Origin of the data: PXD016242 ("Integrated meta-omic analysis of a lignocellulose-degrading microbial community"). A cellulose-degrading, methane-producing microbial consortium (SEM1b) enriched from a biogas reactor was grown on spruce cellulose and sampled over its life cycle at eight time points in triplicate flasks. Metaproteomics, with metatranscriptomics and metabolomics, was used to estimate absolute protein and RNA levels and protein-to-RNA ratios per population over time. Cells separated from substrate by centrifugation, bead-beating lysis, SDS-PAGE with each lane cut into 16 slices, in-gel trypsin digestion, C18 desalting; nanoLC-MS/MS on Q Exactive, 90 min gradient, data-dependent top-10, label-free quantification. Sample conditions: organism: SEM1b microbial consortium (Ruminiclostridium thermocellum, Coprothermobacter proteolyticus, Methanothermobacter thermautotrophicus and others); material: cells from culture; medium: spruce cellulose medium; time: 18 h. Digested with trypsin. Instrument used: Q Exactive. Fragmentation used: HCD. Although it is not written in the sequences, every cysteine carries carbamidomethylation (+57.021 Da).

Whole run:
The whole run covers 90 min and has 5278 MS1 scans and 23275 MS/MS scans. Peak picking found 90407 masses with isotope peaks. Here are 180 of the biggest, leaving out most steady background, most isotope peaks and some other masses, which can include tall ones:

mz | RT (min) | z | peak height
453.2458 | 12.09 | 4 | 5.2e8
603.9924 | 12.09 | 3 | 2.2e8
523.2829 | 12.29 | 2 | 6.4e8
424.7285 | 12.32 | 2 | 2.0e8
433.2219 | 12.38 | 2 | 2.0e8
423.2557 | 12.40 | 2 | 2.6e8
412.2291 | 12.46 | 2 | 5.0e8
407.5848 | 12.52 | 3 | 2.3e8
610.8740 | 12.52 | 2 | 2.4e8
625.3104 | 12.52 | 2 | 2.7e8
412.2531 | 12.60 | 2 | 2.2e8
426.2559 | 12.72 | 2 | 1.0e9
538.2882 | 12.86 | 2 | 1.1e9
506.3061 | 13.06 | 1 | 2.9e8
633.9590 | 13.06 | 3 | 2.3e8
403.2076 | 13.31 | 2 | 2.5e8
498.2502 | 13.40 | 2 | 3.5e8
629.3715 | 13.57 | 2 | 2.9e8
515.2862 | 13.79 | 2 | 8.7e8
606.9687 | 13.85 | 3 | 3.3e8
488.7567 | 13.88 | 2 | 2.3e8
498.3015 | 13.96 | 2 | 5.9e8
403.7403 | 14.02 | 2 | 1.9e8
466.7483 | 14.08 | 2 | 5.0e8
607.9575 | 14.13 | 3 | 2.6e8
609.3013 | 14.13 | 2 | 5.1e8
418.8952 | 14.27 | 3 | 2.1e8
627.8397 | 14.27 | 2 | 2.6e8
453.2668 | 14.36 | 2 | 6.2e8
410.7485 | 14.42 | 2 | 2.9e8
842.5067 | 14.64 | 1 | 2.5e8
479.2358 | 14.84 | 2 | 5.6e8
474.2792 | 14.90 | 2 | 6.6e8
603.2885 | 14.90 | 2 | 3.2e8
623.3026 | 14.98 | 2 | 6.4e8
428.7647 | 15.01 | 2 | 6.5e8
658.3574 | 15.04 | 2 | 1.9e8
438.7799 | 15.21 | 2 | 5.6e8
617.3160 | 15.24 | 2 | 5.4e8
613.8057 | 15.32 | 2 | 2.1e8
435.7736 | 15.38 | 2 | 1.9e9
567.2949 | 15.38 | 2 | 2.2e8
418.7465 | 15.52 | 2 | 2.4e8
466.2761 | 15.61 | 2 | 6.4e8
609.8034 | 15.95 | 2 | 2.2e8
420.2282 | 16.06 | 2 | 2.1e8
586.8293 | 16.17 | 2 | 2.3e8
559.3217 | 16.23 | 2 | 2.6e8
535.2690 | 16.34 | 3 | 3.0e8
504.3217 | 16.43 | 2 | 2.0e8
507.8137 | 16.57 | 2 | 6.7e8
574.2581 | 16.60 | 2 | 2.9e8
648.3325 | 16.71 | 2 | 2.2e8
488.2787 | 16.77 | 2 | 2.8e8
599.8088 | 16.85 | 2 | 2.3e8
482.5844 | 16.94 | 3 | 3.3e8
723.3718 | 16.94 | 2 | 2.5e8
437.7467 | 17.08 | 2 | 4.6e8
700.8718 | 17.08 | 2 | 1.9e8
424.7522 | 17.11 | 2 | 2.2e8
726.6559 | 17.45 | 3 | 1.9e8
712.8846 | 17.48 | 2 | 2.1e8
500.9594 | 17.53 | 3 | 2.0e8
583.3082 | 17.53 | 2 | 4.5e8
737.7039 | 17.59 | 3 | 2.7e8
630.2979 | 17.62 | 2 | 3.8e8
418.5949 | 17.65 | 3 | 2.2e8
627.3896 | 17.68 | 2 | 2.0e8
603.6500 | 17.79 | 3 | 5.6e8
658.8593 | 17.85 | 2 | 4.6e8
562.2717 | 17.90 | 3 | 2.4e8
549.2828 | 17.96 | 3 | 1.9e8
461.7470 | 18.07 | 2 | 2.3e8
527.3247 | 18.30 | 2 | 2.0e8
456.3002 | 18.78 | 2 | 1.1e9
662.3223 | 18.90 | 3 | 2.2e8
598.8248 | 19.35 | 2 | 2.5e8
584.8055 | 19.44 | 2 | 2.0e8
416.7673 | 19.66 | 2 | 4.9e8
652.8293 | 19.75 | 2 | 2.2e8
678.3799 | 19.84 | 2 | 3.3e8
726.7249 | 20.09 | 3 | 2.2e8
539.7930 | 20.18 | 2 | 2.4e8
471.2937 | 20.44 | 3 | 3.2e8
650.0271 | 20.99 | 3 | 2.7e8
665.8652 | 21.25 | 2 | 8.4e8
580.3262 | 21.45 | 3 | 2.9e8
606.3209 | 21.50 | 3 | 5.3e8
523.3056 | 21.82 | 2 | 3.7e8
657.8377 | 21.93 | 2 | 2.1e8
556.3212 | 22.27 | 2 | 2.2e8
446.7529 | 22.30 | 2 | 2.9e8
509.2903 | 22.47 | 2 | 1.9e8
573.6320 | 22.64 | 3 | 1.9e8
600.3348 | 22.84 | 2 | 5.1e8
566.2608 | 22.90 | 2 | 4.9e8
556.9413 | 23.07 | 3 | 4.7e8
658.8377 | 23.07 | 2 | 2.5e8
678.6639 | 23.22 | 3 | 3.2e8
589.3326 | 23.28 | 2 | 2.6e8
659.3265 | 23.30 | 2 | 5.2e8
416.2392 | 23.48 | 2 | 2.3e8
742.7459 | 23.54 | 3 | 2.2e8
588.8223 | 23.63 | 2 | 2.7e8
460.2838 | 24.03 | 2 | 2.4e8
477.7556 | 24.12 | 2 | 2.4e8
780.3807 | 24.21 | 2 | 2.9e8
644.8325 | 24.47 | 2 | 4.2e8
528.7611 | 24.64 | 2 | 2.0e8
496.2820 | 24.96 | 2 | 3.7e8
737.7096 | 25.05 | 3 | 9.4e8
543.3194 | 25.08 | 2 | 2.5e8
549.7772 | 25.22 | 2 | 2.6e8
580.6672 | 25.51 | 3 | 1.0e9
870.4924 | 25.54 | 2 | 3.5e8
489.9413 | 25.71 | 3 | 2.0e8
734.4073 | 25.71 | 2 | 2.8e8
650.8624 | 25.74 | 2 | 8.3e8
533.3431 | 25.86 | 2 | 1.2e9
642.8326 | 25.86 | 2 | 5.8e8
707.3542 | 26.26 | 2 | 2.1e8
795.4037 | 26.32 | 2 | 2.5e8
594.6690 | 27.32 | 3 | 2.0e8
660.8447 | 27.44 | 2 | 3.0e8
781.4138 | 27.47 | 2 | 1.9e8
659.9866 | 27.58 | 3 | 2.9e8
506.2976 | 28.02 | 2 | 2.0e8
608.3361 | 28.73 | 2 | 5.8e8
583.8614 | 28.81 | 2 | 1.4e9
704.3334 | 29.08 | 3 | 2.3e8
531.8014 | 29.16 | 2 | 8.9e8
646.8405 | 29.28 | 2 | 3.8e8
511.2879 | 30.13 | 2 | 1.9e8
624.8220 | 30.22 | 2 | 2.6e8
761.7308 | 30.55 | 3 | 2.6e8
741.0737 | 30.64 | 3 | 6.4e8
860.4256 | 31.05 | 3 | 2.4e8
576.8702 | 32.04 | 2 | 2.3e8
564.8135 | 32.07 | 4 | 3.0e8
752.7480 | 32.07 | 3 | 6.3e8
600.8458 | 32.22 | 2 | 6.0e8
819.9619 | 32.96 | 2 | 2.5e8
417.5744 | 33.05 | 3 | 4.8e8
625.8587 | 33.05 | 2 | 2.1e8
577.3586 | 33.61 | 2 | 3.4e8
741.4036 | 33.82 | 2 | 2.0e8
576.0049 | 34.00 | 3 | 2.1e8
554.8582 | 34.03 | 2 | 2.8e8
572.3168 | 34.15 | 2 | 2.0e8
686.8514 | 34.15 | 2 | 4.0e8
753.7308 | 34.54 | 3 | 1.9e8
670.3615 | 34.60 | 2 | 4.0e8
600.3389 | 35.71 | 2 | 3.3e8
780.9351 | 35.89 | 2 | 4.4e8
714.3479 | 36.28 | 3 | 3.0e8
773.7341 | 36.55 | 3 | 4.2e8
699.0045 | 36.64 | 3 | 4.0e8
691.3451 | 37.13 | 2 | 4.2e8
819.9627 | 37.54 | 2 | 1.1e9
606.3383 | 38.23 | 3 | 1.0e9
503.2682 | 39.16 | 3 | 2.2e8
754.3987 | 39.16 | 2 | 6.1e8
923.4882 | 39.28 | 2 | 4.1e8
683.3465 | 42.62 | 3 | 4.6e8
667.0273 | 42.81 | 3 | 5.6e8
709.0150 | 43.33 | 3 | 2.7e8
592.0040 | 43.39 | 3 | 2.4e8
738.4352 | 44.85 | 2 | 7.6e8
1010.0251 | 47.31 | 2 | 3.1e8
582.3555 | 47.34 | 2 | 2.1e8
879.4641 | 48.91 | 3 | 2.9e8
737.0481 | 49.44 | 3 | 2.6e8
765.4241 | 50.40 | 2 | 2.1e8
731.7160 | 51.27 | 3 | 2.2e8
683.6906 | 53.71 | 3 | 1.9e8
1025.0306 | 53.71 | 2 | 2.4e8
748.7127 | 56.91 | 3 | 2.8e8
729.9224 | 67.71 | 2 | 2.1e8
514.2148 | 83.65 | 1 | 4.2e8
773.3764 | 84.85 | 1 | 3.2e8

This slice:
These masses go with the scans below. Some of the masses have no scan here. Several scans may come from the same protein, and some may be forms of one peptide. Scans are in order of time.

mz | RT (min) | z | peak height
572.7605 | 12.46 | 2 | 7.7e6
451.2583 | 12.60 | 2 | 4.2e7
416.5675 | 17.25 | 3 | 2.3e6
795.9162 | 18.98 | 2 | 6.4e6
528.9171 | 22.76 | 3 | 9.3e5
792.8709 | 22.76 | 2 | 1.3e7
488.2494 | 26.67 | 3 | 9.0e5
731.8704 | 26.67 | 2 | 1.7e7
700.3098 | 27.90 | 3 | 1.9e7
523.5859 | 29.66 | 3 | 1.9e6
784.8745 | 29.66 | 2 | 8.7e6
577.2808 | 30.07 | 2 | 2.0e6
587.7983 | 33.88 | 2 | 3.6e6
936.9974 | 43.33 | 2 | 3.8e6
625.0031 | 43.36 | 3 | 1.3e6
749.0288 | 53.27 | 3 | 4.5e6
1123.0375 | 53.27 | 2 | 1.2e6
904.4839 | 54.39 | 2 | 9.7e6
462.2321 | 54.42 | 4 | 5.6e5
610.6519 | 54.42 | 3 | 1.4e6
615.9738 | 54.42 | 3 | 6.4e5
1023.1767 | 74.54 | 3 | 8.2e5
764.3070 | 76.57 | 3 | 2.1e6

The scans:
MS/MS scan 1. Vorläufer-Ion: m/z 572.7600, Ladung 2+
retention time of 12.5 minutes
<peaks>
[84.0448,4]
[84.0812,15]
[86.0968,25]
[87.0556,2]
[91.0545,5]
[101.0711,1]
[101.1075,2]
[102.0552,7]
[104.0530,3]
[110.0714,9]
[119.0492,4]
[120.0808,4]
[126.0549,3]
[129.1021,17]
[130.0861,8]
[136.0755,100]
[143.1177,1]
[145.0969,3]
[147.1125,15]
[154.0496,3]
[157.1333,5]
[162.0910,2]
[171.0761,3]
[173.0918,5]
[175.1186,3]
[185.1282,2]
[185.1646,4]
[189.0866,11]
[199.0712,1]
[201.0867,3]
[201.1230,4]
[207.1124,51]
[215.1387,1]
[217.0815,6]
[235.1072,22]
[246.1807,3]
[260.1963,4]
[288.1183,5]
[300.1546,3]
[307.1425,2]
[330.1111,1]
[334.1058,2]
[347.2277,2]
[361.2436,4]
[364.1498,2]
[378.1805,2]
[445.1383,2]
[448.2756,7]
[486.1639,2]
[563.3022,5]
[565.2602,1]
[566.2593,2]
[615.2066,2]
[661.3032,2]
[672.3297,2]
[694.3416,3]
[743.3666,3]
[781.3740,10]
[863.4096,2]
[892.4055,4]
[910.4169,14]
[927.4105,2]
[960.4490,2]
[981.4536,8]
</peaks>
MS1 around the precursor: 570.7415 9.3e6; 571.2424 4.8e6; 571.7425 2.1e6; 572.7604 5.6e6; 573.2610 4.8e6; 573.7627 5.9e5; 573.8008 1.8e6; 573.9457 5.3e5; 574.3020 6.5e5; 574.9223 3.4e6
Peptide candidates:
1. YAESMDSTIK (90%)
Protein: Homoserine dehydrogenase (Cthe_1376, A3DF79, Acetivibrio thermocellus)
Ions assigned:
136.0755: imm. Y
207.1124: a2+
86.0968: imm. L/I
235.1072: b2+
129.1021: y1-H2O+
147.1125: y1+
84.0812: imm. K-NH3
910.4169: y8+
189.0866: int(ST)
781.3740: y7+
981.4536: y9+
130.0861: y1-NH3+
102.0552: imm. E
448.2756: y4+
217.0815: int(ES)
288.1183: int(AES)
563.3022: y5+
173.0918: int(AE-CO)
260.1963: y2+
84.0448: imm. E-H2O
892.4055: y8-H2O+
361.2436: y3+
171.0761: int(ST-H2O)
104.0530: imm. M
201.0867: int(AE)
694.3416: y6+
334.1058: int(SMD)
364.1498: b3+
101.1075: imm. K
215.1387: int(TI)
199.0712: int(ES-H2O)

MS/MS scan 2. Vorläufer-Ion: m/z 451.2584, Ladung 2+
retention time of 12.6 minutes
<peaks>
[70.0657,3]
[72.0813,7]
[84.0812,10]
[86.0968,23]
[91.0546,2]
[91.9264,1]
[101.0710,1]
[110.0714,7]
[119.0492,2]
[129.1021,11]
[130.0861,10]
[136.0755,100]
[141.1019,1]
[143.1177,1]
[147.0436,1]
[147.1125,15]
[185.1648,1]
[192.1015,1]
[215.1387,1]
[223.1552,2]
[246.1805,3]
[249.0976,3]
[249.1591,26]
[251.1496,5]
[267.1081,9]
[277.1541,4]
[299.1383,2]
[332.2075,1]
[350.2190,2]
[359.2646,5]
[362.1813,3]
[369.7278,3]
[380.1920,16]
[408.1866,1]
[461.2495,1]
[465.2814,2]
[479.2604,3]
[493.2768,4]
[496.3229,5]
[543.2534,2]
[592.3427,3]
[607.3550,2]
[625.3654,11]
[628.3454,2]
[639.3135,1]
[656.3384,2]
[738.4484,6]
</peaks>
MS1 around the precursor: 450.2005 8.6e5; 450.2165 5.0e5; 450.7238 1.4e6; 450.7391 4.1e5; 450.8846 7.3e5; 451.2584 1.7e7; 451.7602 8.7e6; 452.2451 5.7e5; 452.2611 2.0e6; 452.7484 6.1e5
Peptide candidates:
1. ELGGWLVK (45%)
Protein: Pyruvate dehydrogenase E1 component subunit alpha (SAMN05660923_02693, A0A1H3DIE8, Tepidimicrobium xylanilyticum), if the peptide is right
Ions assigned:
86.0968: imm. L/I
147.1125: y1+
129.1021: y1-H2O+
84.0812: imm. K-NH3
130.0861: y1-NH3+
72.0813: imm. V
359.2646: y3+
246.1805: y2+
543.2534: b5+
656.3384: b6+
628.3454: a6+
215.1387: a2+

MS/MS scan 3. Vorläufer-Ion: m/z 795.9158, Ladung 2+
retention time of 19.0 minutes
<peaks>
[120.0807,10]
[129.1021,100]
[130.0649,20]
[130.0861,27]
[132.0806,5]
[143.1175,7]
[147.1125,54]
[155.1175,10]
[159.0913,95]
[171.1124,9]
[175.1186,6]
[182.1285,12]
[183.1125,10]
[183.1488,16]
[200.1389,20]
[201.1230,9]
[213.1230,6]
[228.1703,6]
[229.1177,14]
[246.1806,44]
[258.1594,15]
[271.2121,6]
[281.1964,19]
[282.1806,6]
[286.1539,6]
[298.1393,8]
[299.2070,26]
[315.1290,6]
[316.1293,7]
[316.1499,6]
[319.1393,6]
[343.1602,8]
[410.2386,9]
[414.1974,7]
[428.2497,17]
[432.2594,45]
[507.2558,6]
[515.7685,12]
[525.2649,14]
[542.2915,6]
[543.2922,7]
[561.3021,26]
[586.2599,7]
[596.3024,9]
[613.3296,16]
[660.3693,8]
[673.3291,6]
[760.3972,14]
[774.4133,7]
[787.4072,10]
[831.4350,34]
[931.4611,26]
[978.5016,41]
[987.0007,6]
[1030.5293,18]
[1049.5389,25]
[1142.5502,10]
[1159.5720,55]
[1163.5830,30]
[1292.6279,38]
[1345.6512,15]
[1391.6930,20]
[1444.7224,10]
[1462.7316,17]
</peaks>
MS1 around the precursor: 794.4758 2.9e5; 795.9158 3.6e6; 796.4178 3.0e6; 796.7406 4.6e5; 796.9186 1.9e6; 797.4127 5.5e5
Peptide candidates:
1. KAVENAFGNVEWVK (99%)
Protein: Homoserine dehydrogenase (Cthe_1376, A3DF79, Acetivibrio thermocellus)
Ions assigned:
129.1021: y1-H2O+
159.0913: imm. W
1159.5720: b11+
147.1125: y1+
432.2594: y3+
246.1806: y2+
978.5016: y8+
1292.6279: y11+
831.4350: y7+
1163.5830: y10+
130.0861: y1-NH3+
299.2070: b3+
561.3021: y4+
931.4611: b9+
1049.5389: y9+
200.1389: b2+
1391.6930: y12+
281.1964: b3-H2O+
1030.5293: b10+
428.2497: b4+
1462.7316: y13+
613.3296: b6+
258.1594: int(WV-CO)
1345.6512: b12+
760.3972: b7+
229.1177: int(VE)
515.7685: b10++
182.1285: b2-H2O+
787.4072: precursor-NH3++
183.1125: b2-NH3+
120.0807: imm. F
1444.7224: b13+
1142.5502: b11-NH3+
171.1124: int(AV)
410.2386: b4-H2O+
596.3024: b6-NH3+
201.1230: int(VE-CO)
660.3693: y5+
343.1602: int(VEN)
414.1974: int(AVEN)
316.1293: int(EW)
543.2922: y4-H2O+
143.1175: int(AV-CO)
774.4133: y6+
673.3291: b12++
507.2558: b10-NH3++
271.2121: a3+
282.1806: b3-NH3+
542.2915: b5+
286.1539: int(WV)
319.1393: int(FGN)
315.1290: int(ENA)
228.1703: y2-H2O+

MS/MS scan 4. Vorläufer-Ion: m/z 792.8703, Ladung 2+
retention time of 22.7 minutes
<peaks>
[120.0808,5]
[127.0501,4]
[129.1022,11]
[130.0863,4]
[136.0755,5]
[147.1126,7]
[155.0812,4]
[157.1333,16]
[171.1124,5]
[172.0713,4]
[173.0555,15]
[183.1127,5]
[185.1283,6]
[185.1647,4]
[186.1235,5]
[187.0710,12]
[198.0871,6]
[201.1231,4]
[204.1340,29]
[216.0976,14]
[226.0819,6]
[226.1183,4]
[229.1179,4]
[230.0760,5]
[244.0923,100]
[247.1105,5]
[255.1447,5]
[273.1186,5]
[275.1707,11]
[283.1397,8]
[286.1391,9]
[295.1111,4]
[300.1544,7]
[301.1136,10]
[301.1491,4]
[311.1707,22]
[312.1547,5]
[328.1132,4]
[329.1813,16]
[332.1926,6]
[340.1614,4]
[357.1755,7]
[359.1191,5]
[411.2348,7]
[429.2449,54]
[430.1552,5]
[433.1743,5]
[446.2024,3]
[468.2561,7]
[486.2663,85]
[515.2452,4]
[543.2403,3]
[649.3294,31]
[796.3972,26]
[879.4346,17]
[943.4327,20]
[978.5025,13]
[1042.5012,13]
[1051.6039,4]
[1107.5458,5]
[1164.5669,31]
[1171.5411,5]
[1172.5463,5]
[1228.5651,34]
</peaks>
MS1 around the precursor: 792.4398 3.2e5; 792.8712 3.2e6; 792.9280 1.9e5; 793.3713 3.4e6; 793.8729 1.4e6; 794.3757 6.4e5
Peptide candidates:
1. GDAIGEVM[Oxidation]FYGPGAGK (99%)
Protein: Homoserine dehydrogenase (Cthe_1376, A3DF79, Acetivibrio thermocellus)
Ions assigned:
244.0923: b3+
486.2663: y6+
429.2449: y5+
1228.5651: y12+
1164.5669: y12-CH4SO+
649.3294: y7+
204.1340: y2+
796.3972: y8+
943.4327: y9+
879.4346: y9-CH4SO+
157.1333: int(AI-CO)
329.1813: a4+
173.0555: b2+
216.0976: a3+
978.5025: y10-CH4SO+
1042.5012: y10+
187.0710: int(DA)
275.1707: y3+
129.1022: y1-H2O+
286.1391: int(GEV)
283.1397: int(GPGA)
147.1126: y1+
300.1544: int(DAI)
357.1755: b4+
332.1926: y4+
185.1283: int(AI)
226.0819: b3-H2O+
136.0755: imm. Y
171.1124: int(IG)
186.1235: y2-H2O+
1172.5463: y11+ isotope
1171.5411: y11+
247.1105: int(VM[Oxidation])
120.0808: imm. F
1107.5458: y11-CH4SO+
433.1743: int(GEVM[Oxidation])
515.2452: a6+
130.0863: y1-NH3+
226.1183: int(PGA)
295.1111: int(M[Oxidation]F)
229.1179: int(EV)
155.0812: int(GP)
201.1231: int(EV-CO)
543.2403: b6+

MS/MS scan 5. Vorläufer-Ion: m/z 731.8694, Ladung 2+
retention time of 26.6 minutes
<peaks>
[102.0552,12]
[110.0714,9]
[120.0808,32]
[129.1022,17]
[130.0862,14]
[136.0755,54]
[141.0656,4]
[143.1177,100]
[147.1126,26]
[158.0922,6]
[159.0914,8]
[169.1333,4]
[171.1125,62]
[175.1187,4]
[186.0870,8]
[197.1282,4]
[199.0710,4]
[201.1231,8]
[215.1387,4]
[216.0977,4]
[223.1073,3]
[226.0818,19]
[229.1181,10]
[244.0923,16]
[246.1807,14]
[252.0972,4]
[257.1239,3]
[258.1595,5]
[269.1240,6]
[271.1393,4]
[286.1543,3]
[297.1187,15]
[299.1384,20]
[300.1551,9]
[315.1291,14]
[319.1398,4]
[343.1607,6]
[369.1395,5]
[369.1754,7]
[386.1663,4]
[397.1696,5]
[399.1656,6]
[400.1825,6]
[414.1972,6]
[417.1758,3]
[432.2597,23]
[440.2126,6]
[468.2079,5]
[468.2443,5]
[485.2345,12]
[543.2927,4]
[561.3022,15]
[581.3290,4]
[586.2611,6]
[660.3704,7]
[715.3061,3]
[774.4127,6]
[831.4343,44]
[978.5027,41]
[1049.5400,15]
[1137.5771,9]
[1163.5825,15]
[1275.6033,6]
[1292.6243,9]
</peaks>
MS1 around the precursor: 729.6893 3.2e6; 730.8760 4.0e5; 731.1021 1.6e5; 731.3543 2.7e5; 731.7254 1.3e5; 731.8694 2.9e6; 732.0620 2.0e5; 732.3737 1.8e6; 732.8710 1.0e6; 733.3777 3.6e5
Against scan 3, the neutral mass is about 128.09 Da lighter. Shared peaks include scan 3's y4+, y5+, y6+, y7+, y8+, y9+, y10+ and y11+. Moved by the same mass: that scan's b3+ to 171.1125 (b2+ here), b4+ to 300.1551 (b3+ here), b5+ to 414.1972 (b4+ here), b6+ to 485.2345 (b5+ here).
Peptide candidates:
1. AVENAFGNVEWVK (99%)
Protein: Homoserine dehydrogenase (Cthe_1376, A3DF79, Acetivibrio thermocellus)
Ions assigned:
143.1177: a2+
171.1125: b2+
831.4343: y7+
978.5027: y8+
120.0808: imm. F
147.1126: y1+
432.2597: y3+
226.0818: int(EN-H2O)
129.1022: y1-H2O+
244.0923: int(EN)
561.3022: y4+
297.1187: int(ENA-H2O)
1049.5400: y9+
1163.5825: y10+
246.1807: y2+
315.1291: int(ENA)
130.0862: y1-NH3+
485.2345: b5+
102.0552: imm. E
229.1181: int(VE)
300.1551: b3+
1292.6243: y11+
159.0914: imm. W
186.0870: int(NA)
201.1231: int(VE-CO)
660.3704: y5+
774.4127: y6+
414.1972: b4+
400.1825: int(GNVE)
1275.6033: y11-NH3+
343.1607: int(VEN)
158.0922: int(NA-CO)
468.2079: b5-NH3+
397.1696: b4-NH3+
258.1595: int(WV-CO)
216.0977: int(EN-CO)
271.1393: int(GNV)
543.2927: y4-H2O+
319.1398: int(FGN)
286.1543: int(WV)

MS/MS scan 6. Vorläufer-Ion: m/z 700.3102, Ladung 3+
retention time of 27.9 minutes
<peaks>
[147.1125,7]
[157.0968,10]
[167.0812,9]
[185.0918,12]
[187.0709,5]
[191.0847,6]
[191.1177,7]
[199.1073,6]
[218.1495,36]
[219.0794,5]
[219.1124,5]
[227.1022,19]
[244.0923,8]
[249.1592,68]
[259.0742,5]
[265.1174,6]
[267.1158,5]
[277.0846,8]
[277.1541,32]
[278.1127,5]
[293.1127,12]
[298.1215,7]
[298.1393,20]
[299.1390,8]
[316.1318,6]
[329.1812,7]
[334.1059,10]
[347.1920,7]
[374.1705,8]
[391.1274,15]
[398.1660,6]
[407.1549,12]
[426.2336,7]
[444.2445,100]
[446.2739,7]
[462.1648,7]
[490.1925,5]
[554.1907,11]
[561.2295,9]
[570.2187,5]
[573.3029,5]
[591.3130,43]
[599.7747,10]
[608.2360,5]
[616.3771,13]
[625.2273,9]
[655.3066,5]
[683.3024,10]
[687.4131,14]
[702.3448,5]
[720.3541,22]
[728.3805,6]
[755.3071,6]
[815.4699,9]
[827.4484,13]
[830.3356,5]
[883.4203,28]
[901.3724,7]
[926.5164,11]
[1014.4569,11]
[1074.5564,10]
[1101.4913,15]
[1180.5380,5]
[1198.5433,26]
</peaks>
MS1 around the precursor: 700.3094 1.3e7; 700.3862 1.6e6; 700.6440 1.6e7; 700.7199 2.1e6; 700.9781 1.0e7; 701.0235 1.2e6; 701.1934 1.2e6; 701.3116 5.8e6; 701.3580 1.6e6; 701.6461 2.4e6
Peptide candidates: unassigned

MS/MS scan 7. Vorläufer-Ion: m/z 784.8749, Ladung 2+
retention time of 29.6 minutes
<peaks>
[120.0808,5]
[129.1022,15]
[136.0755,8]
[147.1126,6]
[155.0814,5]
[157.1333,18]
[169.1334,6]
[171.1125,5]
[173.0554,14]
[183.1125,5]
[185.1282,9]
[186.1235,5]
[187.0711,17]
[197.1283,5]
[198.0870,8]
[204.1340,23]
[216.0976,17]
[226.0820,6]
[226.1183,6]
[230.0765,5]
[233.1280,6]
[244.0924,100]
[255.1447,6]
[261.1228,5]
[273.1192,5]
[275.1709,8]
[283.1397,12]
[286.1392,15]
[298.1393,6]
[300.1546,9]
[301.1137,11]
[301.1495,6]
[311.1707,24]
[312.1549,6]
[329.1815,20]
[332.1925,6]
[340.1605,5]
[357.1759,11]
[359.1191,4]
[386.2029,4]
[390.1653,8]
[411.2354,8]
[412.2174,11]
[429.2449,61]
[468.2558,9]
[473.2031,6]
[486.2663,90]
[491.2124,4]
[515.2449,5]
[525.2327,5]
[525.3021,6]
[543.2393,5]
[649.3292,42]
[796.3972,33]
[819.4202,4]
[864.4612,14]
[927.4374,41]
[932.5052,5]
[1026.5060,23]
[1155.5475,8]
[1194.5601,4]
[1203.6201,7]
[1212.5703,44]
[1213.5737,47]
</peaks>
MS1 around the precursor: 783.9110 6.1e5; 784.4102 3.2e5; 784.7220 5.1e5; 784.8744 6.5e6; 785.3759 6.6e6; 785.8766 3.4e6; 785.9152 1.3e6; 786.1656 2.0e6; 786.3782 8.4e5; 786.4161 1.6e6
Relative to scan 4, this peptide measures about 15.99 Da lighter. Recurring here: that scan's y1+, y2+, y3+, y4+, y5+, y6+, y7+ and y8+. Shifted by that mass: scan 4's y9+ to 927.4374, y10+ to 1026.5060, y11+ to 1155.5475, y12+ to 1212.5703.
Peptide candidates:
1. GDAIGEVMFYGPGAGK (99%)
Protein: Homoserine dehydrogenase (Cthe_1376, A3DF79, Acetivibrio thermocellus)
Ions assigned:
244.0924: b3+
486.2663: y6+
429.2449: y5+
1213.5737: y12+ isotope
1212.5703: y12+
649.3292: y7+
927.4374: y9+
796.3972: y8+
204.1340: y2+
1026.5060: y10+
329.1815: a4+
157.1333: int(AI-CO)
187.0711: int(DA)
216.0976: a3+
286.1392: int(GEV)
129.1022: y1-H2O+
173.0554: b2+
283.1397: int(GPGA)
357.1759: b4+
412.2174: y5-NH3+
300.1546: int(DAI)
185.1282: int(AI)
1155.5475: y11+
275.1709: y3+
136.0755: imm. Y
226.1183: int(PGA)
226.0820: b3-H2O+
332.1925: y4+
147.1126: y1+
543.2393: b6+
171.1125: int(IG)
515.2449: a6+
155.0814: int(GP)
186.1235: y2-H2O+
525.2327: b6-H2O+
120.0808: imm. F
1194.5601: y12-H2O+

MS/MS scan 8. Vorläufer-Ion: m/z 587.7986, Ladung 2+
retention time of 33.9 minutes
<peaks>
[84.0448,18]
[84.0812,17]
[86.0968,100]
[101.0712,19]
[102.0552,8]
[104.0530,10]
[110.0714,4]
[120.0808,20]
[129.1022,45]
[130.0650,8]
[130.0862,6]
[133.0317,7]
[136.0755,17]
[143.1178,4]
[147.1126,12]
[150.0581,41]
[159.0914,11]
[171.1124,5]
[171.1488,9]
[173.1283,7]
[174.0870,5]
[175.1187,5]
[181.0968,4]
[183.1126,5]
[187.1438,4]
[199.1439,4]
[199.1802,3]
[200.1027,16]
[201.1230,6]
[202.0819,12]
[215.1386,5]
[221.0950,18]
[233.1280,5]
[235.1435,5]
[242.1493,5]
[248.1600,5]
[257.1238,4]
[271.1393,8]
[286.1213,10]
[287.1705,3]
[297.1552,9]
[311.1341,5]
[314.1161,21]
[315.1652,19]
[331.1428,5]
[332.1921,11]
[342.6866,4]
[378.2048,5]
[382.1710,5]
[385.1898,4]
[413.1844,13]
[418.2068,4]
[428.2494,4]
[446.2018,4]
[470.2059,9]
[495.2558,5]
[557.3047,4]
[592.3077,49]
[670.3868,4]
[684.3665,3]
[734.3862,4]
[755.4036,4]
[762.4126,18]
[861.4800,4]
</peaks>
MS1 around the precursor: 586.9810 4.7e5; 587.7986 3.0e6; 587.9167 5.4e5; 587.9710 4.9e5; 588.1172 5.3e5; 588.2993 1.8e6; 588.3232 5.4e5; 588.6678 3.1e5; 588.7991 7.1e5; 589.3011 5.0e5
Peptide candidates: unknown

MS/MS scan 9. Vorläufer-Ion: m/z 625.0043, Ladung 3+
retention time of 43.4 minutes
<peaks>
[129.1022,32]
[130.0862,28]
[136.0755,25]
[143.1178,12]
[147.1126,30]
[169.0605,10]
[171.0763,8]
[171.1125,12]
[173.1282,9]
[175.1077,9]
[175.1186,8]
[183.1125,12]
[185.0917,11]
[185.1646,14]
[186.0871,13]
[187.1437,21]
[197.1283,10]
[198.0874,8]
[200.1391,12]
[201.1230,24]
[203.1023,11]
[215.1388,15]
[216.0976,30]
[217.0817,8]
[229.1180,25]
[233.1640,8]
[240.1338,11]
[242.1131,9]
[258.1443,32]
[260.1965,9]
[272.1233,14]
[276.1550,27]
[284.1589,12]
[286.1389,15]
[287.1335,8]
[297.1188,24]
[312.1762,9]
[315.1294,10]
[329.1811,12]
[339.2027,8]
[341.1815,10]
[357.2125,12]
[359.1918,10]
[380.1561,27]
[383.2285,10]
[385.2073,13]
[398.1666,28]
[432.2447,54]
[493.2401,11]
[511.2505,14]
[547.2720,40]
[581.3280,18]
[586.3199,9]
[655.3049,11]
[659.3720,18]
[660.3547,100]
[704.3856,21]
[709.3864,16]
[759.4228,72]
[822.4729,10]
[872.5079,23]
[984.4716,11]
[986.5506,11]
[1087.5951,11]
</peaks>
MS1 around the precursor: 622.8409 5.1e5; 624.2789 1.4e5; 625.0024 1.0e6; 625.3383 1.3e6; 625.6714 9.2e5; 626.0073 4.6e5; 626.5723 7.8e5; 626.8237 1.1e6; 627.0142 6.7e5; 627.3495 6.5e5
Peptide candidates:
1. EGQTLSGITNLVLDGVEK (99%)
Protein: UDP-N-acetylglucosamine 2-epimerase (non-hydrolyzing) (wecB, L7VRU8, Thermoclostridium stercorarium)
Ions assigned:
660.3547: y6+
759.4228: y7+
432.2447: y4+
547.2720: y5+
258.1443: y2-H2O+
129.1022: y1-H2O+
147.1126: y1+
216.0976: int(TN)
398.1666: b4-H2O+
130.0862: y1-NH3+
276.1550: y2+
229.1180: int(LD)
297.1188: b3-H2O+
201.1230: int(LS)
872.5079: y8+
187.1437: int(TL-CO)
286.1389: int(LDG)
215.1388: int(TL)
272.1233: int(DGV)
511.2505: b5-H2O+
186.0871: int(GQ)
385.2073: int(VLDG)
357.2125: y3-H2O+
329.1811: int(ITN)
171.1125: int(GI)
143.1178: int(GI-CO)
183.1125: int(LS-H2O)
986.5506: y9+
1087.5951: y10+
655.3049: b7-H2O+
197.1283: int(TL-H2O)
315.1294: b3+
169.0605: b2-H2O+
359.1918: int(TLSG)
173.1282: int(LS-CO)
287.1335: a3+
198.0874: int(TN-H2O)

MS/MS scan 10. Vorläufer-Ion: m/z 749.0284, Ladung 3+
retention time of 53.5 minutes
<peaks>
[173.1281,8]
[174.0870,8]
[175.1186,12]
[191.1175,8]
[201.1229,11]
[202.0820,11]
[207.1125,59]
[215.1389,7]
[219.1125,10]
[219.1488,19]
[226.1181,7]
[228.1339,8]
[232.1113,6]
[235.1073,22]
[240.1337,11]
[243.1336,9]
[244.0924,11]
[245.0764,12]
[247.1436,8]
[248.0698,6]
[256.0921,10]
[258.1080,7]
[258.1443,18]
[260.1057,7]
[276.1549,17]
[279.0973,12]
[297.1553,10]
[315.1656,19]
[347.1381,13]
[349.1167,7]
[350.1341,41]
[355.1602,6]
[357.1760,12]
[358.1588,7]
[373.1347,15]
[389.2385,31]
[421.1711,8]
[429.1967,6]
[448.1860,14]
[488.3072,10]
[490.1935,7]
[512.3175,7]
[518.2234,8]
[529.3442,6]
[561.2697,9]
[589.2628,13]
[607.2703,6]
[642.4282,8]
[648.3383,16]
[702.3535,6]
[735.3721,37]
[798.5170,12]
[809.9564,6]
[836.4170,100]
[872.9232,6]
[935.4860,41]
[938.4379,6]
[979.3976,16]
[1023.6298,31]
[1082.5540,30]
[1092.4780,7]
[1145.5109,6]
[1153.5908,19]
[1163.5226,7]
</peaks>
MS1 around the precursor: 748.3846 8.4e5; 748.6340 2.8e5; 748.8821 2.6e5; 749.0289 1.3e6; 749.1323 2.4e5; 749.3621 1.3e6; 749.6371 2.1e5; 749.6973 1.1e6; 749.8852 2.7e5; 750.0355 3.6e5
Peptide candidates:
1. AYDASVQDELAFVTSCVLEK (99%)
Protein: Homoserine dehydrogenase (Cthe_1376, A3DF79, Acetivibrio thermocellus)
Ions assigned:
836.4170: y7+
207.1125: a2+
935.4860: y8+
350.1341: b3+
735.3721: y6+
389.2385: y3+
1082.5540: y9+
235.1073: b2+
219.1488: int(FV-CO)
315.1656: int(SVQ)
1153.5908: y10+
258.1443: y2-H2O+
276.1549: y2+
979.3976: b9+
648.3383: y5+
373.1347: int(QDE)
448.1860: int(VTSC)
589.2628: b6-H2O+
347.1381: int(SCV)
245.0764: int(DE)
279.0973: int(YD)
201.1229: int(VT)
244.0924: int(QD)
219.1125: int(AF)
488.3072: y4+
297.1553: int(SVQ-H2O)
243.1336: int(EL)
247.1436: int(FV)
421.1711: b4+
173.1281: int(VT-CO)
228.1339: int(VQ)
191.1175: int(AF-CO)
260.1057: int(CV)
1163.5226: b11+
490.1935: b5-H2O+
215.1389: int(EL-CO)
358.1588: int(DEL)
349.1167: int(TSC)
1092.4780: b10+
429.1967: int(DELA)
1145.5109: b11-H2O+
607.2703: b6+
232.1113: int(CV-CO)
248.0698: int(SC)

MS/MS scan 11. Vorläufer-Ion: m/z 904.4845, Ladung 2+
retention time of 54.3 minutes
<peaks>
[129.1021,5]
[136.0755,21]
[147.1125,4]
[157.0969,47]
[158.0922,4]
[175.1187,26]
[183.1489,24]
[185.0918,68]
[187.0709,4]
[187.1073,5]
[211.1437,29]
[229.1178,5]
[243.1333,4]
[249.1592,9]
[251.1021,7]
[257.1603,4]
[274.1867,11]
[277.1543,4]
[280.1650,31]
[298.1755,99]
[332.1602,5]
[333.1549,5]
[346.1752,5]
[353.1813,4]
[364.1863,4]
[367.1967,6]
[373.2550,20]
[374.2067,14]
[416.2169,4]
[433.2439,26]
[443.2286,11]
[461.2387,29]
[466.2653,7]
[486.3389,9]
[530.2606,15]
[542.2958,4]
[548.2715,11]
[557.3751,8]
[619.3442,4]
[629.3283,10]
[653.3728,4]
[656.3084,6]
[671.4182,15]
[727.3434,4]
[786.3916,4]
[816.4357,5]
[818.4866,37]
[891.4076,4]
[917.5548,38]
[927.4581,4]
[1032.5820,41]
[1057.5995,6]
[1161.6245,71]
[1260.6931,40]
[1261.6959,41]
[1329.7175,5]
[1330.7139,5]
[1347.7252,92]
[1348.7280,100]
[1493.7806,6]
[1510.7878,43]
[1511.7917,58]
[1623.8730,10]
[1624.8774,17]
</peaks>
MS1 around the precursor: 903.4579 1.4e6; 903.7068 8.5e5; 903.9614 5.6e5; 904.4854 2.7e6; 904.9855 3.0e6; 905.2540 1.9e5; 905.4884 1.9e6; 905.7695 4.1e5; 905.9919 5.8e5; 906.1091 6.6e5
Peptide candidates:
1. SPLYSVEDVFNAIVVR (99%)
Protein: Homoserine dehydrogenase (Cthe_1376, A3DF79, Acetivibrio thermocellus)
Ions assigned:
1348.7280: y12+ isotope
298.1755: b3+
1347.7252: y12+
1161.6245: y10+
185.0918: b2+
1511.7917: y13+ isotope
157.0969: a2+
1510.7878: y13+
1261.6959: y11+ isotope
1032.5820: y9+
1260.6931: y11+
917.5548: y8+
818.4866: y7+
280.1650: b3-H2O+
461.2387: b4+
211.1437: int(PL)
433.2439: a4+
175.1187: y1+
183.1489: int(PL-CO)
136.0755: imm. Y
373.2550: y3+
1624.8774: y14+ isotope
671.4182: y6+
530.2606: b5-H2O+
374.2067: int(PLY)
274.1867: y2+
548.2715: b5+
443.2286: b4-H2O+
1623.8730: y14+
629.3283: b6-H2O+
486.3389: y4+
249.1592: int(LY-CO)
557.3751: y5+
251.1021: int(YS)
229.1178: int(VE)
1330.7139: y12-H2O+ isotope
1329.7175: y12-H2O+
346.1752: int(LYS-H2O)
333.1549: int(FNA)
187.1073: int(SV)
277.1543: int(LY)
158.0922: y1-NH3+
891.4076: b8+
364.1863: int(LYS)
257.1603: y2-NH3+

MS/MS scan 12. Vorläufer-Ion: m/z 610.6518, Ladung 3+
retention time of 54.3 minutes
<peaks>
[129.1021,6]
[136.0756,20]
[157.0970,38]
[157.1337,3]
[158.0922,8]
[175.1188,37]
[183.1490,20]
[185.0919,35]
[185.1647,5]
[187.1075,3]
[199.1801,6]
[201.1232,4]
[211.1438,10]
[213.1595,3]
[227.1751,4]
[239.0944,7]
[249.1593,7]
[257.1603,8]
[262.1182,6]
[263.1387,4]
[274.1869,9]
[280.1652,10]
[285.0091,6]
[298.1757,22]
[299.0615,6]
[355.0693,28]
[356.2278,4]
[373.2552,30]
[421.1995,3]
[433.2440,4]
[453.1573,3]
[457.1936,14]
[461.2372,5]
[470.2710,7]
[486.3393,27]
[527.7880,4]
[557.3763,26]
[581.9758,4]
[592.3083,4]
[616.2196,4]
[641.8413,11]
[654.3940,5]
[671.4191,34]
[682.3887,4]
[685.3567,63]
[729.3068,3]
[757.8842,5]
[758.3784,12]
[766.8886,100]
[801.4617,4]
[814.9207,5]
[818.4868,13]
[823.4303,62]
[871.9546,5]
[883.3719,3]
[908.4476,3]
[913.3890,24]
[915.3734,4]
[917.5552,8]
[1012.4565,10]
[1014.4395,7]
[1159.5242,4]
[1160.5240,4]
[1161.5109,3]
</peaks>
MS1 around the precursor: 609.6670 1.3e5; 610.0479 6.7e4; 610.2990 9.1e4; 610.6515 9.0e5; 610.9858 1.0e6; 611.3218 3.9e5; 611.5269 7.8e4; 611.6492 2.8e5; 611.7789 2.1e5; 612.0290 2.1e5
Compared with scan 11, the neutral mass is about 21.98 Da heavier. Shared peaks include scan 11's y1+, y2+, y3+, y4+, y5+, y6+, y7+ and y8+. Moved by the same mass: scan 11's b8+ to 913.3890.
Peptide candidates:
1. SPLYSVEDVFNAIVVR with a sodium ion in place of a proton (+21.982 Da) (unlocalised) (90%)
Protein: Homoserine dehydrogenase (Cthe_1376, A3DF79, Acetivibrio thermocellus)
Ions assigned:
766.8886: y13++
685.3567: y12++
823.4303: y14++
157.0970: a2+
175.1188: y1+
185.0919: b2+
671.4191: y6+
373.2552: y3+
486.3393: y4+
557.3763: y5+
913.3890: b8+
298.1757: b3+
183.1490: int(PL-CO)
136.0756: imm. Y
818.4868: y7+
758.3784: y13-NH3++
641.8413: y11++
211.1438: int(PL)
1012.4565: b9+
280.1652: b3-H2O+
274.1869: y2+
257.1603: y2-NH3+
917.5552: y8+
158.0922: y1-NH3+
262.1182: int(FN)
654.3940: y6-NH3+
757.8842: y13-H2O++
814.9207: y14-NH3++
185.1647: int(IV-CO)
871.9546: y15++
461.2372: b4+
356.2278: y3-NH3+
1160.5240: b10+ isotope
592.3083: y10++
1159.5242: b10+
433.2440: a4+
801.4617: y7-NH3+
187.1075: int(SV)
213.1595: int(IV)
453.1573: int(SVE[Cation:Na]D)

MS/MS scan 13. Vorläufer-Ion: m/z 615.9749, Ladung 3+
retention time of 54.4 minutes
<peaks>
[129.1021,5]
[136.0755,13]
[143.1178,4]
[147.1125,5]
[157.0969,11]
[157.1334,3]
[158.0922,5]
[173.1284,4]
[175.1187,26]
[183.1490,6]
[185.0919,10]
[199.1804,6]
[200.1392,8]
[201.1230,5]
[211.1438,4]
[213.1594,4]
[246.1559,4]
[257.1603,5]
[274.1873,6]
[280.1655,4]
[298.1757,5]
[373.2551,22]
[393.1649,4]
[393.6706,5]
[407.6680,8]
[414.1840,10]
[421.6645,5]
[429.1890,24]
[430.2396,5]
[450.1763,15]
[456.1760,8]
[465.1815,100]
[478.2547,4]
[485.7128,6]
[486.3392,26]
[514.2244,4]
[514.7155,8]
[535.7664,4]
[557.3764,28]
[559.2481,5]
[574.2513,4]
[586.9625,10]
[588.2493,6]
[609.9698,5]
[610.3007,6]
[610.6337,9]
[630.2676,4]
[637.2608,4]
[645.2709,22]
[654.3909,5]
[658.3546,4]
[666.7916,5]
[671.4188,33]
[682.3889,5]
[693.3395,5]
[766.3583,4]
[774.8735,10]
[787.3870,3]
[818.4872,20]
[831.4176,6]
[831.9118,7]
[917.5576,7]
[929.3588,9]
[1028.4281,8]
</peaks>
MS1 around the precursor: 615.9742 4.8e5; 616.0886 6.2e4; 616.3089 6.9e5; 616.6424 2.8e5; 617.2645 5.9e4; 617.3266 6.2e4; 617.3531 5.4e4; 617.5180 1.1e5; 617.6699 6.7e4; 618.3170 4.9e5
Against scan 11, the neutral mass is about 37.95 Da heavier. Shared peaks include that scan's y1+, y2+, y3+, y4+, y5+, y6+, y7+ and y8+. Moved by the same mass: scan 11's b8+ to 929.3588.
Peptide candidates:
1. SPLYSVEDVFNAIVVR with a calcium ion in place of two protons (+37.947 Da); the site is not settled (90%)
Protein: Homoserine dehydrogenase (Cthe_1376, A3DF79, Acetivibrio thermocellus)
Ions assigned:
671.4188: y6+
557.3764: y5+
175.1187: y1+
486.3392: y4+
373.2551: y3+
818.4872: y7+
136.0755: imm. Y
157.0969: a2+
586.9625: y15+++
185.0919: b2+
774.8735: y13++
929.3588: b8+
610.6337: precursor-NH3+++ isotope
1028.4281: b9+
917.5576: y8+
831.9118: y14++ isotope
610.3007: precursor-NH3+++
274.1873: y2+
183.1490: int(PL-CO)
831.4176: y14++
693.3395: y12++
257.1603: y2-NH3+
654.3909: y6-NH3+
298.1757: b3+
158.0922: y1-NH3+
609.9698: precursor-H2O+++
280.1655: b3-H2O+
766.3583: y13-NH3++
211.1438: int(PL)
213.1594: int(IV)

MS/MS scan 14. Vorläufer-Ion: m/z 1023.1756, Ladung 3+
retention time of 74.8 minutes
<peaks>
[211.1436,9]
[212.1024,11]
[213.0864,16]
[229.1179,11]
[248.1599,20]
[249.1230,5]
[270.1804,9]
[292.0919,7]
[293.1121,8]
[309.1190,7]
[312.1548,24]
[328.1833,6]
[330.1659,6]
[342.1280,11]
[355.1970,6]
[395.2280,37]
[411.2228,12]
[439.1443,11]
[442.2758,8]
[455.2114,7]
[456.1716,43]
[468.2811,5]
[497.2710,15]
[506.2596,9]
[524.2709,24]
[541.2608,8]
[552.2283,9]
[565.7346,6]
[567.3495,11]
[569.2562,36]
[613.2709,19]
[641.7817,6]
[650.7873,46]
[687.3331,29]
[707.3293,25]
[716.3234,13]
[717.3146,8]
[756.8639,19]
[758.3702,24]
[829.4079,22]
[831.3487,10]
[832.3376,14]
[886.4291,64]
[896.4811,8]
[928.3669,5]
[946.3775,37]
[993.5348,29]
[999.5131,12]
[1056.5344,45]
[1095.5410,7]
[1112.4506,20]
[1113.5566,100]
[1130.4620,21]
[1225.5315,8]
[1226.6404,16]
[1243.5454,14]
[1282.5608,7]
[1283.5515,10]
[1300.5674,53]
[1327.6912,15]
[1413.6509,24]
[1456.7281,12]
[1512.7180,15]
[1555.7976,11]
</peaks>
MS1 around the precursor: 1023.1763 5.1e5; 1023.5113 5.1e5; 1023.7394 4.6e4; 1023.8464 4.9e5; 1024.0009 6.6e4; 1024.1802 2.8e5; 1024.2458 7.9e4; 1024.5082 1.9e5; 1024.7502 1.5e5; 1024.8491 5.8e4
Peptide candidates:
1. NPDEIFDDPSIGIVVETIGGIGAAYEFTK (98%)
Protein: Homoserine dehydrogenase (Cthe_1376, A3DF79, Acetivibrio thermocellus)
Ions assigned:
1113.5566: y11+
886.4291: y8+
1300.5674: b12+
1056.5344: y10+
456.1716: b4+
395.2280: y3+
946.3775: b8+
569.2562: b5+
687.3331: y5+
758.3702: y6+
312.1548: int(VET-H2O)
1413.6509: b13+
524.2709: y4+
829.4079: y7+
1130.4620: b10+
1112.4506: b10-H2O+
248.1599: y2+
213.0864: int(PD)
1226.6404: y12+
1327.6912: y13+
1512.7180: b14+
1243.5454: b11+
716.3234: b6+
999.5131: y9+
1456.7281: y14+
342.1280: int(PDE)
567.3495: int(PSIGIV)
212.1024: b2+
229.1179: int(VE)
439.1443: b4-NH3+
1555.7976: y15+
1283.5515: b12-NH3+
831.3487: b7+
270.1804: int(GIV)
552.2283: b5-NH3+
506.2596: y4-H2O+
1225.5315: b11-H2O+
541.2608: a5+
293.1121: int(YE)
1282.5608: b12-H2O+
309.1190: b3-H2O+
455.2114: int(PDEI)
1095.5410: y11-H2O+
355.1970: int(PSIG)
328.1833: int(VVE)
330.1659: int(VET)
468.2811: int(PSIGI)
928.3669: b8-H2O+
249.1230: int(FT)

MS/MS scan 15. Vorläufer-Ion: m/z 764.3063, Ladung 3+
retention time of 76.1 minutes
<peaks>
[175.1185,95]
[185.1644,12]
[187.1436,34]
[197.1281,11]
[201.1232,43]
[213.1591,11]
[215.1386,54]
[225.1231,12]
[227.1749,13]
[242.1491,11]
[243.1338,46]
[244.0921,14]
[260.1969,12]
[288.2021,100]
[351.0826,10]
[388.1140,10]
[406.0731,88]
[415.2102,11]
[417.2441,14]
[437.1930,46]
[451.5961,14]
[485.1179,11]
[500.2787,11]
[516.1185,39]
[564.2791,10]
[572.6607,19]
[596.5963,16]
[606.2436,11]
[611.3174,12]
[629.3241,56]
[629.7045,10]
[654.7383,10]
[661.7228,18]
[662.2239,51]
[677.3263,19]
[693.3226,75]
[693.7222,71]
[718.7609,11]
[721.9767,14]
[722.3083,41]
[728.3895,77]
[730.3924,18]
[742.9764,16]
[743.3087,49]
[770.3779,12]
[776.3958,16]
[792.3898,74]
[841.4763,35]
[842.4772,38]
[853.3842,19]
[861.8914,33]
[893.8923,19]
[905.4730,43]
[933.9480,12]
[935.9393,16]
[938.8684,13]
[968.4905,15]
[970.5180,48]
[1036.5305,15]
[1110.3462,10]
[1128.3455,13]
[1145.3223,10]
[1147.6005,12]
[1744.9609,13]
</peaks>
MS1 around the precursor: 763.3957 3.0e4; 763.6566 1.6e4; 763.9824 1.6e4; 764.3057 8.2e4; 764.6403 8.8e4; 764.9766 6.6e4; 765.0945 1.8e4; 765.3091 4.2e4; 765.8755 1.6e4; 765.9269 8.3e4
Peptide candidates: no confident match

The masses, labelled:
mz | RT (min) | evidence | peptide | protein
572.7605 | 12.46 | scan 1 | YAESMDSTIK | Homoserine dehydrogenase (A3DF79)
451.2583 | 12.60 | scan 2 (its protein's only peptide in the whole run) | ELGGWLVK (only a guess) | Pyruvate dehydrogenase E1 component subunit alpha (A0A1H3DIE8), if the peptide is right (rests on one peptide)
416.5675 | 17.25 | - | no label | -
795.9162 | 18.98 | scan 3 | KAVENAFGNVEWVK | Homoserine dehydrogenase (A3DF79)
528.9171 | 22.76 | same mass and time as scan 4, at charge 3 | GDAIGEVM[Oxidation]FYGPGAGK | Homoserine dehydrogenase (A3DF79)
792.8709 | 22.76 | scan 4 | GDAIGEVM[Oxidation]FYGPGAGK | Homoserine dehydrogenase (A3DF79)
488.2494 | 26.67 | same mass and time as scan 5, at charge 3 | AVENAFGNVEWVK | Homoserine dehydrogenase (A3DF79)
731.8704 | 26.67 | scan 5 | AVENAFGNVEWVK | Homoserine dehydrogenase (A3DF79)
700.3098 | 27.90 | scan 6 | no label | -
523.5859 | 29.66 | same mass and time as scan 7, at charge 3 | GDAIGEVMFYGPGAGK | Homoserine dehydrogenase (A3DF79)
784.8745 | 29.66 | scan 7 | GDAIGEVMFYGPGAGK | Homoserine dehydrogenase (A3DF79)
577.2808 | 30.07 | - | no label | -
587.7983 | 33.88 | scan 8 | no label | -
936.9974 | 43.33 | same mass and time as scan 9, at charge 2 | EGQTLSGITNLVLDGVEK | wecB
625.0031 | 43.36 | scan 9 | EGQTLSGITNLVLDGVEK | wecB
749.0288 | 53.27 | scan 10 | AYDASVQDELAFVTSCVLEK | Homoserine dehydrogenase (A3DF79)
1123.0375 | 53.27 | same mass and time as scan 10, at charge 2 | AYDASVQDELAFVTSCVLEK | Homoserine dehydrogenase (A3DF79)
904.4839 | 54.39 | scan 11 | SPLYSVEDVFNAIVVR | Homoserine dehydrogenase (A3DF79)
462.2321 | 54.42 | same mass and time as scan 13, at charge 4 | SPLYSVEDVFNAIVVR plus a calcium ion in place of two protons (+37.947 Da), site not determined | Homoserine dehydrogenase (A3DF79)
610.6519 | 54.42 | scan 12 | SPLYSVEDVFNAIVVR with a sodium ion in place of a proton (+21.982 Da); the site is not settled | Homoserine dehydrogenase (A3DF79)
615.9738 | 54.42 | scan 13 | SPLYSVEDVFNAIVVR, carrying a calcium ion in place of two protons (+37.947 Da) at an undetermined site | Homoserine dehydrogenase (A3DF79)
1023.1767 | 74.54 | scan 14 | NPDEIFDDPSIGIVVETIGGIGAAYEFTK | Homoserine dehydrogenase (A3DF79)
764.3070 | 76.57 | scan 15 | no label | -

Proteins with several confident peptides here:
- Scans 1, 3, 4, 5, 7, 10, 11, 12, 13 and 14: 7 peptides of Homoserine dehydrogenase (Cthe_1376, A3DF79, Acetivibrio thermocellus). These scans cover residues 58-86, 233-242, 267-298 and 356-389 of its 415 residues.